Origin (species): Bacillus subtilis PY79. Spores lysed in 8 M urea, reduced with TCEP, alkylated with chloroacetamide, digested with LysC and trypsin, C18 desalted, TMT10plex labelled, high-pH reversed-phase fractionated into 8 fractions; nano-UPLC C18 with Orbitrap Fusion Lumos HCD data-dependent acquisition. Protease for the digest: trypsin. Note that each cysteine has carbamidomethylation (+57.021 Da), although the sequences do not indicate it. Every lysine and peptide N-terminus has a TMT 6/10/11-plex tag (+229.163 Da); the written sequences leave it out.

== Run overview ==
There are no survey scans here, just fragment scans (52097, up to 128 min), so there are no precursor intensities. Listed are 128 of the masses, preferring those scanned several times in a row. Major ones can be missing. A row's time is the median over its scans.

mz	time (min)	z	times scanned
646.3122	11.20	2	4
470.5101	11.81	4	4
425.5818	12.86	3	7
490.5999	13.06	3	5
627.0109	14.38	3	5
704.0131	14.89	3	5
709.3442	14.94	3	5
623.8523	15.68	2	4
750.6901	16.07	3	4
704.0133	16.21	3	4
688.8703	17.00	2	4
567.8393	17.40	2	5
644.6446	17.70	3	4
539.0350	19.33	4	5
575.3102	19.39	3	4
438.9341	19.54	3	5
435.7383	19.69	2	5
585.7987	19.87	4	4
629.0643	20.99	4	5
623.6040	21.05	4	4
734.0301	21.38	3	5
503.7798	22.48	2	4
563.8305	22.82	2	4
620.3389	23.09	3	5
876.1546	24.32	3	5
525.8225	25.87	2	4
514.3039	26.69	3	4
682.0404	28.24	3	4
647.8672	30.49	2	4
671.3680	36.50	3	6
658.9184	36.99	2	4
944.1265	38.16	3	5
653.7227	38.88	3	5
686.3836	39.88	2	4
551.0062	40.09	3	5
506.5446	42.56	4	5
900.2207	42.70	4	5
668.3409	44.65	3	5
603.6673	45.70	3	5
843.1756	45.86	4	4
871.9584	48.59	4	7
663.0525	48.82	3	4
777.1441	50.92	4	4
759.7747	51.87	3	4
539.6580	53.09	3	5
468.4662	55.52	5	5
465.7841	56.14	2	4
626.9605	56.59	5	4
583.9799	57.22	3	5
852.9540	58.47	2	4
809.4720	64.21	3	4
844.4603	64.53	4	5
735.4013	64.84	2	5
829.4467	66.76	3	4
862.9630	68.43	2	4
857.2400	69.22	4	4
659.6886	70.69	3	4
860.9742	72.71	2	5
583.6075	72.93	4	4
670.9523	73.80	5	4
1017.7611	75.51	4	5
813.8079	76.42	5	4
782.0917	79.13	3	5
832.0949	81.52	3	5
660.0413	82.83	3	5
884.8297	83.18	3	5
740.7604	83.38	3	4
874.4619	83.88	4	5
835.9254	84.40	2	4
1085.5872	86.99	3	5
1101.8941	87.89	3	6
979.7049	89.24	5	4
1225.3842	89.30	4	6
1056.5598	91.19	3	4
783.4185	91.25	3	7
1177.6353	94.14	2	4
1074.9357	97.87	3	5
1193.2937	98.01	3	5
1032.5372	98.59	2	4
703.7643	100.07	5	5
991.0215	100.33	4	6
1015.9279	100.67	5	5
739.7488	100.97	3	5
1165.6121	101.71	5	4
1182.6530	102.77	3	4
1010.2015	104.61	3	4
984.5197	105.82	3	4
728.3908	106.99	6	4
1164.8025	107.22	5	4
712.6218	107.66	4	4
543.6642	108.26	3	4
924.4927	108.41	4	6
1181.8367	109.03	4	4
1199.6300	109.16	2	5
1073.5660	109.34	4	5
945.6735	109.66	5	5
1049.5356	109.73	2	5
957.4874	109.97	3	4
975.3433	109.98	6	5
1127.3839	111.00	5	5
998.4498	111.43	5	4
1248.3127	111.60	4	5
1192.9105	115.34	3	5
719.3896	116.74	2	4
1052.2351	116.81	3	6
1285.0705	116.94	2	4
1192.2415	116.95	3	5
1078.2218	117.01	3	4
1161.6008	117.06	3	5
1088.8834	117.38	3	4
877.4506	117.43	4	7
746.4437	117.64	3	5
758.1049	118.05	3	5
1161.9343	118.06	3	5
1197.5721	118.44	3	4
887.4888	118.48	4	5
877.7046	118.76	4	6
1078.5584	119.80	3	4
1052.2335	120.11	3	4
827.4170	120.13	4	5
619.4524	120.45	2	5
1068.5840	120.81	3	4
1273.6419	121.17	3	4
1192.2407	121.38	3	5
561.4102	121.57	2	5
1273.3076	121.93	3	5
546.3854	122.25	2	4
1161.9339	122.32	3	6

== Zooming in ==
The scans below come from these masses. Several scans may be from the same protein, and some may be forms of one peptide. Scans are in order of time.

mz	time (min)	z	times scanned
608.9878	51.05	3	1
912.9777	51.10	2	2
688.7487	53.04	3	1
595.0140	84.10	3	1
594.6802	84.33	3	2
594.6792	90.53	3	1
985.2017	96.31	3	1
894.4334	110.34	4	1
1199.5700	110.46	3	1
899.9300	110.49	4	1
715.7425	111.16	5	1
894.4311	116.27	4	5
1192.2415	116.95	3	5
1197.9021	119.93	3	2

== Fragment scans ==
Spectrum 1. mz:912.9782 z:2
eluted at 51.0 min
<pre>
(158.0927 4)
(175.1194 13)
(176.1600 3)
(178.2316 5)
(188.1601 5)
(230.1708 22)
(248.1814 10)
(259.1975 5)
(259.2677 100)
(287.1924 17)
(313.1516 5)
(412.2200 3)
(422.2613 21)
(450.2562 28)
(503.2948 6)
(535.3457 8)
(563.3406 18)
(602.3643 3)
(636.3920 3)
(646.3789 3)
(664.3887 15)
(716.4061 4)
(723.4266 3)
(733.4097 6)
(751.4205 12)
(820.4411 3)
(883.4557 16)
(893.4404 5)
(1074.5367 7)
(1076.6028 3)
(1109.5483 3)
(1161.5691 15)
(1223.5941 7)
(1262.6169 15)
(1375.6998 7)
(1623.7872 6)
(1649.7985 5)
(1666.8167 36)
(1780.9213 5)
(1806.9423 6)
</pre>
Match: GYLTSCPTNVGTGLR, 99%
Source protein: Protein-arginine kinase (mcsB, P37570)
Fragment annotation: 158.09: y1-NH3, 175.12: y1, 230.17: intact tag, 259.20: a1, 287.19: b1, 313.15: int PTN, 412.22: int PTNV, 422.26: a2, 450.26: b2, 503.29: y5, 535.35: a3, 563.34: b3, 602.36: y6, 636.39: a4, 646.38: b4-H2O, 664.39: b4, 716.41: y7, 723.43: a5, 733.41: b5-H2O, 751.42: b5, 893.44: b6-H2O, 1074.54: y10, 1109.55: b8, 1161.57: y11, 1223.59: b9, 1262.62: y12, 1375.70: y13

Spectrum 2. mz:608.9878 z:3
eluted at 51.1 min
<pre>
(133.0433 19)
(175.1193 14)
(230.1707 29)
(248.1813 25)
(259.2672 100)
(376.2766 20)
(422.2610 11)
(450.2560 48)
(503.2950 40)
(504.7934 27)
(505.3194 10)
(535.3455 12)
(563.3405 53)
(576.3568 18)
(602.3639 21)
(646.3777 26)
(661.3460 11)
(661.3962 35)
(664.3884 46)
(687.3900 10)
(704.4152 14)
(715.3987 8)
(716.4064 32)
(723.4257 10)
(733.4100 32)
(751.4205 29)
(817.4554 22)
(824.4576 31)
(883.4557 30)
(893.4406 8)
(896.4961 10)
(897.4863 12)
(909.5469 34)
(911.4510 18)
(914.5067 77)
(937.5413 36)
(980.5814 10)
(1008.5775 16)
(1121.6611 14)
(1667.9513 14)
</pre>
The same neutral mass as scan 1, in a different charge state and at about the same time. Shared peaks include that scan's b2, b3, b4, b5, y1, y5, y6 and y7.
Match: GYLTSCPTNVGTGLR, 99%
Source protein: Protein-arginine kinase (mcsB, P37570)
Fragment annotation: 133.04: immonium C(cam), 175.12: y1, 230.17: intact tag, 422.26: a2, 450.26: b2, 503.30: y5, 535.35: a3, 563.34: b3, 602.36: y6, 646.38: b4-H2O, 664.39: b4, 716.41: y7, 723.43: a5, 733.41: b5-H2O, 751.42: b5, 817.46: y8, 883.46: a6, 893.44: b6-H2O, 896.50: y9-H2O, 897.49: y9-NH3, 911.45: b6, 914.51: y9

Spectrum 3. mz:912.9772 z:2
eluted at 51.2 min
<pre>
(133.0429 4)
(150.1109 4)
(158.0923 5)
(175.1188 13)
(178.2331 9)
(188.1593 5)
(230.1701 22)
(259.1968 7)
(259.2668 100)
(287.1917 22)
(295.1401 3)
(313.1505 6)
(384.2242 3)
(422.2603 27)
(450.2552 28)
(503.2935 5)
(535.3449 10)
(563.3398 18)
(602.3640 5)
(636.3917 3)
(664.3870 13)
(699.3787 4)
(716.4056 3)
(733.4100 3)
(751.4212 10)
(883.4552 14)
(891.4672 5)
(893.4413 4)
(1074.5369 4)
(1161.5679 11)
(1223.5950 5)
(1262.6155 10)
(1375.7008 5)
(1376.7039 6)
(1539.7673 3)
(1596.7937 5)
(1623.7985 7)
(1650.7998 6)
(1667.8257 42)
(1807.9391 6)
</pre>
Same neutral mass as scan 2, in a different charge state and at about the same time. Shared peaks include scan 2's b2, b3, b4, b5, y1, y5, y6 and y7.
Match: GYLTSCPTNVGTGLR, 99%
Source protein: Protein-arginine kinase (mcsB, P37570)
Fragment annotation: 133.04: immonium C(cam), 158.09: y1-NH3, 175.12: y1, 230.17: intact tag, 259.20: a1, 287.19: b1, 295.14: int PTN-H2O, 313.15: int PTN, 422.26: a2, 450.26: b2, 503.29: y5, 535.34: a3, 563.34: b3, 602.36: y6, 636.39: a4, 664.39: b4, 699.38: y7-NH3, 716.41: y7, 733.41: b5-H2O, 751.42: b5, 893.44: b6-H2O, 1074.54: y10, 1161.57: y11, 1223.60: b9, 1262.62: y12, 1375.70: y13, 1376.70: y13 isotope

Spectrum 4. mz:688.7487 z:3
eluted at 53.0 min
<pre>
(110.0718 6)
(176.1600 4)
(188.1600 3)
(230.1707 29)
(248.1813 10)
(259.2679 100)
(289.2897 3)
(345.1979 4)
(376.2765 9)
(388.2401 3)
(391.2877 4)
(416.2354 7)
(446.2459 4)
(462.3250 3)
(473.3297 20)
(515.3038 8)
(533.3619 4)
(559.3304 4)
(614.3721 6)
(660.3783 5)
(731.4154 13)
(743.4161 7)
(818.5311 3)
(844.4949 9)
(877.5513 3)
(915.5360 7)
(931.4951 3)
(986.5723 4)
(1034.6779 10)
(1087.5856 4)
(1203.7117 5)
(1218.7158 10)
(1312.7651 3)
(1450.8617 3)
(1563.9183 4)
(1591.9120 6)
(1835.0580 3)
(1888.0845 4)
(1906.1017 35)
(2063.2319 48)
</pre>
Match: GEVVETSVGFKPK, 99%
Source protein: Thioredoxin (trxA, P14949)
Fragment annotation: 230.17: intact tag, 376.28: y1, 388.24: a2, 416.24: b2, 473.33: y2, 515.30: b3, 614.37: b4, 743.42: b5, 931.50: b7, 1034.68: y5, 1087.59: b9, 1450.86: y9, 1563.92: a11, 1591.91: b11

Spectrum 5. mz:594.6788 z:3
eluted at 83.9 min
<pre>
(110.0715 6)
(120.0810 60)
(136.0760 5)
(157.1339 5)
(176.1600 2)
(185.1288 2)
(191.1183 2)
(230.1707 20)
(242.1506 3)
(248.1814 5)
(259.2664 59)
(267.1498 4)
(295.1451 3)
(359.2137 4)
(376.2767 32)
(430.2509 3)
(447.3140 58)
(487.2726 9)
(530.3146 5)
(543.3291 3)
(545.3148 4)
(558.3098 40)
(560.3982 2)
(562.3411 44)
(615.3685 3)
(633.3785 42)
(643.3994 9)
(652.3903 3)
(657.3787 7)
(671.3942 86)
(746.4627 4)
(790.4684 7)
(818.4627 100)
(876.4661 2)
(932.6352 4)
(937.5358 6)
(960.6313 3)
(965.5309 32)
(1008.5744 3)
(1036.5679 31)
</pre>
Match: EQAIFFAIAN[+0.9840]AK, 99%
Source protein: UDP-N-acetylmuramoyl-L-alanyl-D-glutamate--2,6-diaminopimelate ligase (murE, Q03523)
Fragment annotation: 120.08: immonium F, 157.13: int AI-CO, 185.13: int AI, 230.17: intact tag, 267.15: int FF-CO, 295.15: int FF, 359.21: b1, 376.28: y1, 447.31: y2, 487.27: b2, 530.31: a3, 545.31: y3-NH3, 558.31: b3, 562.34: y3, 615.37: y4-H2O, 633.38: y4, 643.40: a4, 671.39: b4, 746.46: y5, 790.47: a5, 818.46: b5, 937.54: a6, 965.53: b6, 1008.57: a7, 1036.57: b7

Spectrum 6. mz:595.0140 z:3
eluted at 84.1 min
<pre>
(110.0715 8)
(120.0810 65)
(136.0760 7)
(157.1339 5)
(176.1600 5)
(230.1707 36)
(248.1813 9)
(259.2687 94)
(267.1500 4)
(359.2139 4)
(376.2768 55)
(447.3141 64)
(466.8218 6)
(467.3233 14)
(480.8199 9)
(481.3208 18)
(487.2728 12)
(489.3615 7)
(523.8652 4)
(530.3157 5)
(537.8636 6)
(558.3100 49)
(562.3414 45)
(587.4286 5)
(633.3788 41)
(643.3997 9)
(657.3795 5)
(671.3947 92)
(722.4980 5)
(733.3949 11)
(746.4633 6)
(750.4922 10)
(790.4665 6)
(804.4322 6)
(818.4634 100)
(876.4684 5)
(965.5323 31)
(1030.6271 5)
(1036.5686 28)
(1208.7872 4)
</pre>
Match: EQAIFFAIAN[+0.9840]AK isolated at M+1, 90%
Source protein: UDP-N-acetylmuramoyl-L-alanyl-D-glutamate--2,6-diaminopimelate ligase (murE, Q03523)
Fragment annotation: 120.08: immonium F, 230.17: intact tag, 359.21: b1, 376.28: y1, 447.31: y2, 487.27: b2, 530.32: a3, 558.31: b3, 562.34: y3, 633.38: y4, 643.40: a4, 671.39: b4, 746.46: y5, 790.47: a5, 818.46: b5, 965.53: b6, 1036.57: b7

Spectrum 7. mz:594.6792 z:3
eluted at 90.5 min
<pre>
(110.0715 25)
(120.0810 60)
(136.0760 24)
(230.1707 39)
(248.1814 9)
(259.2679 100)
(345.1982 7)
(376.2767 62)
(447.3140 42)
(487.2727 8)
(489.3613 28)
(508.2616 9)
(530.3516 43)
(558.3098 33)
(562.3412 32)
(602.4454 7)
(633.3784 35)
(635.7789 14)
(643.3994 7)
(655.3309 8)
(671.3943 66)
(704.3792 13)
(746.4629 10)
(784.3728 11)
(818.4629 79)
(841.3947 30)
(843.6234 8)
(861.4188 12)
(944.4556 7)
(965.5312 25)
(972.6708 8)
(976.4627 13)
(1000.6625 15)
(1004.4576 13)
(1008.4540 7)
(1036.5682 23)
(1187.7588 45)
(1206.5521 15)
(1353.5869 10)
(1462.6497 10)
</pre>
The same precursor as scan 5, but 7 min later. The peaks in common include scan 5's b5, b6, b7, y1, y2, y3, y4 and y5.
Match: EQAIFFAIAN[+0.9840]AK, 99%
Source protein: UDP-N-acetylmuramoyl-L-alanyl-D-glutamate--2,6-diaminopimelate ligase (murE, Q03523)
Fragment annotation: 120.08: immonium F, 230.17: intact tag, 376.28: y1, 447.31: y2, 487.27: b2, 558.31: b3, 562.34: y3, 633.38: y4, 643.40: a4, 671.39: b4, 746.46: y5, 818.46: b5, 965.53: b6, 1036.57: b7

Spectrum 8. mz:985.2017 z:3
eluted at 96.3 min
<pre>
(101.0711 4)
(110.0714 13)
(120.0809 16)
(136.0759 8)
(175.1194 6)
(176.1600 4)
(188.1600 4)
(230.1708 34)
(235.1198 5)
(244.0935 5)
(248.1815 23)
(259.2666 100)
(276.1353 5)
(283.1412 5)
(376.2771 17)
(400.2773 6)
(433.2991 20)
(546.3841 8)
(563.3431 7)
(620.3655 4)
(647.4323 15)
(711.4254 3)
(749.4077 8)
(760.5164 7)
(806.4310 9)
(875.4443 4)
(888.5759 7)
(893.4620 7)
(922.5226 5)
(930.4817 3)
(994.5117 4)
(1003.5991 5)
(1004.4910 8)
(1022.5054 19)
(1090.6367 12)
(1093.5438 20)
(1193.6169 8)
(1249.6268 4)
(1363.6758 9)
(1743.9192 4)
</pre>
Match: GIYGEGSEAVGNIFQISNQITLGK, 99%
Source protein: Protein-arginine kinase (mcsB, P37570)
Fragment annotation: 101.07: immonium Q, 120.08: immonium F, 136.08: immonium Y, 230.17: intact tag, 244.09: int GEG, 276.14: int FQ, 376.28: y1, 400.28: b2, 433.30: y2, 546.38: y3, 563.34: b3, 620.37: b4, 647.43: y4, 749.41: b5, 760.52: y5, 806.43: b6, 875.44: b7-H2O, 888.58: y6, 893.46: b7, 994.51: a8, 1004.49: b8-H2O, 1022.51: b8, 1093.54: b9, 1249.63: b11, 1363.68: b12

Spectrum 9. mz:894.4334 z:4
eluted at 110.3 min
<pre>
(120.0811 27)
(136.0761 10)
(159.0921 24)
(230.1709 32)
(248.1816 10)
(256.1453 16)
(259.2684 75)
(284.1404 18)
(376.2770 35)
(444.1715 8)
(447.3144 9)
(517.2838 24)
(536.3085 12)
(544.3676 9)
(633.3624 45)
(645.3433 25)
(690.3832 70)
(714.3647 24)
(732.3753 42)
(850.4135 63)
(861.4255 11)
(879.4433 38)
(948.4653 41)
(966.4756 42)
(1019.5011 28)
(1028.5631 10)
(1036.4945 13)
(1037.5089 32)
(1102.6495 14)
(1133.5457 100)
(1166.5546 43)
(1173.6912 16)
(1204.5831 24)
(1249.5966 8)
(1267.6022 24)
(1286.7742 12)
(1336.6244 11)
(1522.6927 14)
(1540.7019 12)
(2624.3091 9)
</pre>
Match: ATDQSFSAETSEGVVLADFWAPWCGPCK, 99%
Source protein: Thioredoxin (trxA, P14949)
Fragment annotation: 120.08: immonium F, 159.09: immonium W, 230.17: intact tag, 256.15: int PW-CO, 284.14: int PW, 376.28: y1, 444.17: int PWC, 517.28: b3, 536.31: y2, 633.36: y3, 645.34: b4, 690.38: y4, 714.36: b5-H2O, 732.38: b5, 850.41: y5, 861.43: b6-H2O, 879.44: b6, 948.47: b7-H2O, 966.48: b7, 1019.50: b8-H2O, 1036.49: y6, 1037.51: b8, 1133.55: y7, 1166.55: b9, 1204.58: y8, 1249.60: b10-H2O, 1267.60: b10, 1336.62: b11-H2O, 1522.69: b13-H2O, 1540.70: b13

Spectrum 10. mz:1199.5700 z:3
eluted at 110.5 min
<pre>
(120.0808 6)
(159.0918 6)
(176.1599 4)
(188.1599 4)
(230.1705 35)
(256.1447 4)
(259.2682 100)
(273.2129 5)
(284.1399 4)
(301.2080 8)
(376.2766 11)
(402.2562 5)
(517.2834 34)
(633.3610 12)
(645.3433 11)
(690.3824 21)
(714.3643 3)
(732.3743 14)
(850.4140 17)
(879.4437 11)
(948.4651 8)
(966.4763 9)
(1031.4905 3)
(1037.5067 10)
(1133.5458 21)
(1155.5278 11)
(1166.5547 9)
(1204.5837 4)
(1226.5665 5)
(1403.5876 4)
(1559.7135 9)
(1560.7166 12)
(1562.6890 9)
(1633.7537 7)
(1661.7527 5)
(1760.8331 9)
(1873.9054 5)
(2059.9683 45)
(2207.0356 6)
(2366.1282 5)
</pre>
Compared with scan 9, the neutral mass is about 21.98 Da heavier. Shared peaks include that scan's b8, b9, y1, y3, y4, y5, y7 and y8. Shifted by that mass: scan 9's b13 to 1562.69.
Match: ATDQSFSAETSEGVVLADFWAPWCGPCK and a sodium ion in place of a proton (+21.982 Da), position not fixed by the fragments, 90%
Source protein: Thioredoxin (trxA, P14949)
Fragment annotation: 120.08: immonium F, 159.09: immonium W, 230.17: intact tag, 256.14: int PW-CO, 273.21: a1, 284.14: int PW, 301.21: b1, 376.28: y1, 402.26: b2, 517.28: b3, 633.36: y3, 645.34: b4, 690.38: y4, 714.36: b5-H2O, 732.37: b5, 850.41: y5, 879.44: b6, 948.47: b7-H2O, 966.48: b7, 1037.51: b8, 1133.55: y7, 1166.55: b9, 1204.58: y8, 1562.69: b13, 1633.75: a14, 1661.75: b14, 1760.83: b15, 1873.91: b16, 2059.97: b18, 2207.04: b19

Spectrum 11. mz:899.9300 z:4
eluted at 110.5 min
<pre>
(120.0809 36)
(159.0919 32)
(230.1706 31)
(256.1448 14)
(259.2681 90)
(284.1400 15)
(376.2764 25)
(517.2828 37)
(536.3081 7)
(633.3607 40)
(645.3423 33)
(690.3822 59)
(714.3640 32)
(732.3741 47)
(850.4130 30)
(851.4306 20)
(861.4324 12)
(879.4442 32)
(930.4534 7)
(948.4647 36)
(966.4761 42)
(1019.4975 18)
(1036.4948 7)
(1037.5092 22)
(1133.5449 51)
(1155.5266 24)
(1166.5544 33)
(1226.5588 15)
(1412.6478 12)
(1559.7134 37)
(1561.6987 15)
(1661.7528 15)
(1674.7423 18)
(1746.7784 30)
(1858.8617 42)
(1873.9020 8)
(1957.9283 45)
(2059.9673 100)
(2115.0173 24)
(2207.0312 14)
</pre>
The same neutral mass as scan 10, at another charge and at about the same time. A modification may sit on another residue here, which would move the fragments between the two sites. Recurring here: that scan's b9, b18, b19, y1, y3, y4, y5 and y7.
Match: ATDQSFSAETSEGVVLADFWAPWCGPCK + a sodium ion in place of a proton (+21.982 Da) (site open), 90%
Source protein: Thioredoxin (trxA, P14949)
Fragment annotation: 120.08: immonium F, 159.09: immonium W, 230.17: intact tag, 256.14: int PW-CO, 284.14: int PW, 376.28: y1, 517.28: b3, 536.31: y2, 633.36: y3, 645.34: b4, 690.38: y4, 714.36: b5-H2O, 732.37: b5, 850.41: y5, 861.43: b6-H2O, 879.44: b6, 948.46: b7-H2O, 966.48: b7, 1019.50: b8-H2O, 1036.49: y6, 1037.51: b8, 1133.54: y7, 1166.55: b9, 1674.74: y11, 1858.86: y13, 1957.93: y14, 2059.97: b18, 2207.03: b19

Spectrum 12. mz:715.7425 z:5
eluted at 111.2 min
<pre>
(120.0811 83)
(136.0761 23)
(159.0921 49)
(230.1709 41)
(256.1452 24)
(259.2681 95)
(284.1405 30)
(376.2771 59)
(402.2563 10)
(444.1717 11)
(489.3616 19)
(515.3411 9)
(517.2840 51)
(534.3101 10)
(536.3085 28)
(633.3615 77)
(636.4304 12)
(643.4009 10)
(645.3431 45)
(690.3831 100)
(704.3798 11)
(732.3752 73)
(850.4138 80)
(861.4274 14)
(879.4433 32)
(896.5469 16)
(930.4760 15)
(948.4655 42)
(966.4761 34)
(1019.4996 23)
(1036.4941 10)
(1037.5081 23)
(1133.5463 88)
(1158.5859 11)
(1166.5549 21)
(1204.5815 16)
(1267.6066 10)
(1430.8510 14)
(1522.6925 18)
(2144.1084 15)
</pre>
The same neutral mass as scan 9, at another charge. Shared peaks include that scan's y1, y2, y3, y4, y5, y6, y7 and y8.
Match: ATDQSFSAETSEGVVLADFWAPWCGPCK, 90%
Source protein: Thioredoxin (trxA, P14949)
Fragment annotation: 120.08: immonium F, 159.09: immonium W, 230.17: intact tag, 256.15: int PW-CO, 284.14: int PW, 376.28: y1, 402.26: b2, 444.17: int PWC, 517.28: b3, 536.31: y2, 633.36: y3, 645.34: b4, 690.38: y4, 704.38: a5, 732.38: b5, 850.41: y5, 861.43: b6-H2O, 879.44: b6, 948.47: b7-H2O, 966.48: b7, 1019.50: b8-H2O, 1036.49: y6, 1037.51: b8, 1133.55: y7, 1166.55: b9, 1204.58: y8, 1267.61: b10, 1522.69: b13-H2O

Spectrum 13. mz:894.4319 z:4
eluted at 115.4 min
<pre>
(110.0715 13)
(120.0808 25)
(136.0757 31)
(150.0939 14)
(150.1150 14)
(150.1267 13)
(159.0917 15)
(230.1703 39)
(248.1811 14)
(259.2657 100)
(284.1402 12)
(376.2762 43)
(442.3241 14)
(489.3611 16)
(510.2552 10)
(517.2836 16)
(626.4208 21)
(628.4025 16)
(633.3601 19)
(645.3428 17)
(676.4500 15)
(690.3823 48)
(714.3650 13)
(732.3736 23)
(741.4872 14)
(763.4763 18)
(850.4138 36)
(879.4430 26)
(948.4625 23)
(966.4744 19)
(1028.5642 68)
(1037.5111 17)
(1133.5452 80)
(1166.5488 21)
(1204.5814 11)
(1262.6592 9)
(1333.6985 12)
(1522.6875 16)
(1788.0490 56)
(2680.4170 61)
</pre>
The same precursor as scan 9, but 5 min later. The peaks in common include scan 9's b8, b9, y1, y3, y4, y5, y7 and y8.
Match: ATDQSFSAETSEGVVLADFWAPWCGPCK, 90%
Source protein: Thioredoxin (trxA, P14949)
Fragment annotation: 120.08: immonium F, 159.09: immonium W, 230.17: intact tag, 284.14: int PW, 376.28: y1, 517.28: b3, 633.36: y3, 645.34: b4, 690.38: y4, 714.37: b5-H2O, 732.37: b5, 850.41: y5, 879.44: b6, 948.46: b7-H2O, 966.47: b7, 1037.51: b8, 1133.55: y7, 1166.55: b9, 1204.58: y8, 1522.69: b13-H2O

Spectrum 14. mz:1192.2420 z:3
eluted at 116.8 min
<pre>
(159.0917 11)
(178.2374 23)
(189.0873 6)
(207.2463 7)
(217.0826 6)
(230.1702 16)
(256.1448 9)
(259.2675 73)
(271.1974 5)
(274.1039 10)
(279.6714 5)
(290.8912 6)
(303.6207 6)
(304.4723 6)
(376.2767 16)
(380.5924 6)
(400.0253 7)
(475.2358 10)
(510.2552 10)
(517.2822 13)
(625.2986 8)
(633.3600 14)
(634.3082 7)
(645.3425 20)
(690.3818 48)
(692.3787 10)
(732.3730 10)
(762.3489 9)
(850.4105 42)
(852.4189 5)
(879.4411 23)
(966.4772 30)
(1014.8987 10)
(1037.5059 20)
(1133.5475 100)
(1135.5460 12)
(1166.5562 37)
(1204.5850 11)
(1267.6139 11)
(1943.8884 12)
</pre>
Same neutral mass as scan 9, in a different charge state, but 6 min later. Shared peaks include that scan's b9, b10, y1, y3, y4, y5, y7 and y8.
Match: ATDQSFSAETSEGVVLADFWAPWCGPCK, 99%
Source protein: Thioredoxin (trxA, P14949)
Fragment annotation: 159.09: immonium W, 189.09: int TS, 217.08: int TD, 230.17: intact tag, 274.10: int SEG, 376.28: y1, 517.28: b3, 633.36: y3, 645.34: b4, 690.38: y4, 732.37: b5, 850.41: y5, 879.44: b6, 966.48: b7, 1037.51: b8, 1133.55: y7, 1166.56: b9, 1204.59: y8, 1267.61: b10

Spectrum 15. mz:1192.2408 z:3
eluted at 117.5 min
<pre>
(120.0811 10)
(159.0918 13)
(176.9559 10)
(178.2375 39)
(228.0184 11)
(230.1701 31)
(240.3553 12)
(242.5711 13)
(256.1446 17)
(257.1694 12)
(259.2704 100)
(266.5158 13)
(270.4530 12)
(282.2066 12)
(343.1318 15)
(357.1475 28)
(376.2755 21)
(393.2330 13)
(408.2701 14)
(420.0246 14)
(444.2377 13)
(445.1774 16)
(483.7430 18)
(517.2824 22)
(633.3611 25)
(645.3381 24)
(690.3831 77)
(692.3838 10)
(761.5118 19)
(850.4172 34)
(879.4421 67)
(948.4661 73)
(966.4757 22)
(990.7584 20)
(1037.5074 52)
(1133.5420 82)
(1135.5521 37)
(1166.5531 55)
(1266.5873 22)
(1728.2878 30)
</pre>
Same neutral mass as scan 13, at another charge, but 2 min later. Shared peaks include that scan's b7, b8, b9, y1, y3, y4, y5 and y7.
Match: ATDQSFSAETSEGVVLADFWAPWCGPCK, 90%
Source protein: Thioredoxin (trxA, P14949)
Fragment annotation: 120.08: immonium F, 159.09: immonium W, 230.17: intact tag, 376.28: y1, 517.28: b3, 633.36: y3, 645.34: b4, 690.38: y4, 850.42: y5, 879.44: b6, 948.47: b7-H2O, 966.48: b7, 1037.51: b8, 1133.54: y7, 1166.55: b9

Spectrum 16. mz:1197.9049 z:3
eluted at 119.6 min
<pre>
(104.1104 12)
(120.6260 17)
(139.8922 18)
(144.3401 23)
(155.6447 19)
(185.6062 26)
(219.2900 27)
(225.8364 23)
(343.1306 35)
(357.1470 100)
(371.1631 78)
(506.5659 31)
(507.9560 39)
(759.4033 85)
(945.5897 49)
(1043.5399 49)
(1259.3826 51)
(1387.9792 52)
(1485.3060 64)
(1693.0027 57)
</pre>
Match: unassigned

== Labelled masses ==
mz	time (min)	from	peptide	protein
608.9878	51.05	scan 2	GYLTSCPTNVGTGLR	mcsB
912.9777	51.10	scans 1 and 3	GYLTSCPTNVGTGLR	mcsB
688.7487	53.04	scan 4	GEVVETSVGFKPK	trxA
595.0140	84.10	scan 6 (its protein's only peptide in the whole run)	EQAIFFAIAN[+0.9840]AK isolated at M+1	murE (rests on one peptide)
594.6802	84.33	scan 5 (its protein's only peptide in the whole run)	EQAIFFAIAN[+0.9840]AK	murE (rests on one peptide)
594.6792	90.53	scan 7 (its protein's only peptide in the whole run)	EQAIFFAIAN[+0.9840]AK	murE (rests on one peptide)
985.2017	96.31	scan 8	GIYGEGSEAVGNIFQISNQITLGK	mcsB
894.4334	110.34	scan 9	ATDQSFSAETSEGVVLADFWAPWCGPCK	trxA
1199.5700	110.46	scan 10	ATDQSFSAETSEGVVLADFWAPWCGPCK with a sodium ion in place of a proton (+21.982 Da); the site is not settled	trxA
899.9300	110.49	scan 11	ATDQSFSAETSEGVVLADFWAPWCGPCK + a sodium ion in place of a proton (+21.982 Da) (site open)	trxA
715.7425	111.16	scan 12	ATDQSFSAETSEGVVLADFWAPWCGPCK	trxA
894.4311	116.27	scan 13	ATDQSFSAETSEGVVLADFWAPWCGPCK	trxA
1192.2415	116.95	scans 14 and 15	ATDQSFSAETSEGVVLADFWAPWCGPCK	trxA
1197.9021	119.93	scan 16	no label	-

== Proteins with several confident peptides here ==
- Scans 1, 2, 3 and 8: 2 peptides of Protein-arginine kinase (mcsB, P37570). These scans cover residues 162-176 and 208-231 of its 363 residues.
- Scans 4, 9, 10, 11, 12, 13, 14 and 15: 2 peptides of Thioredoxin (trxA, P14949). These scans cover residues 6-33 and 81-93 of its 104 residues.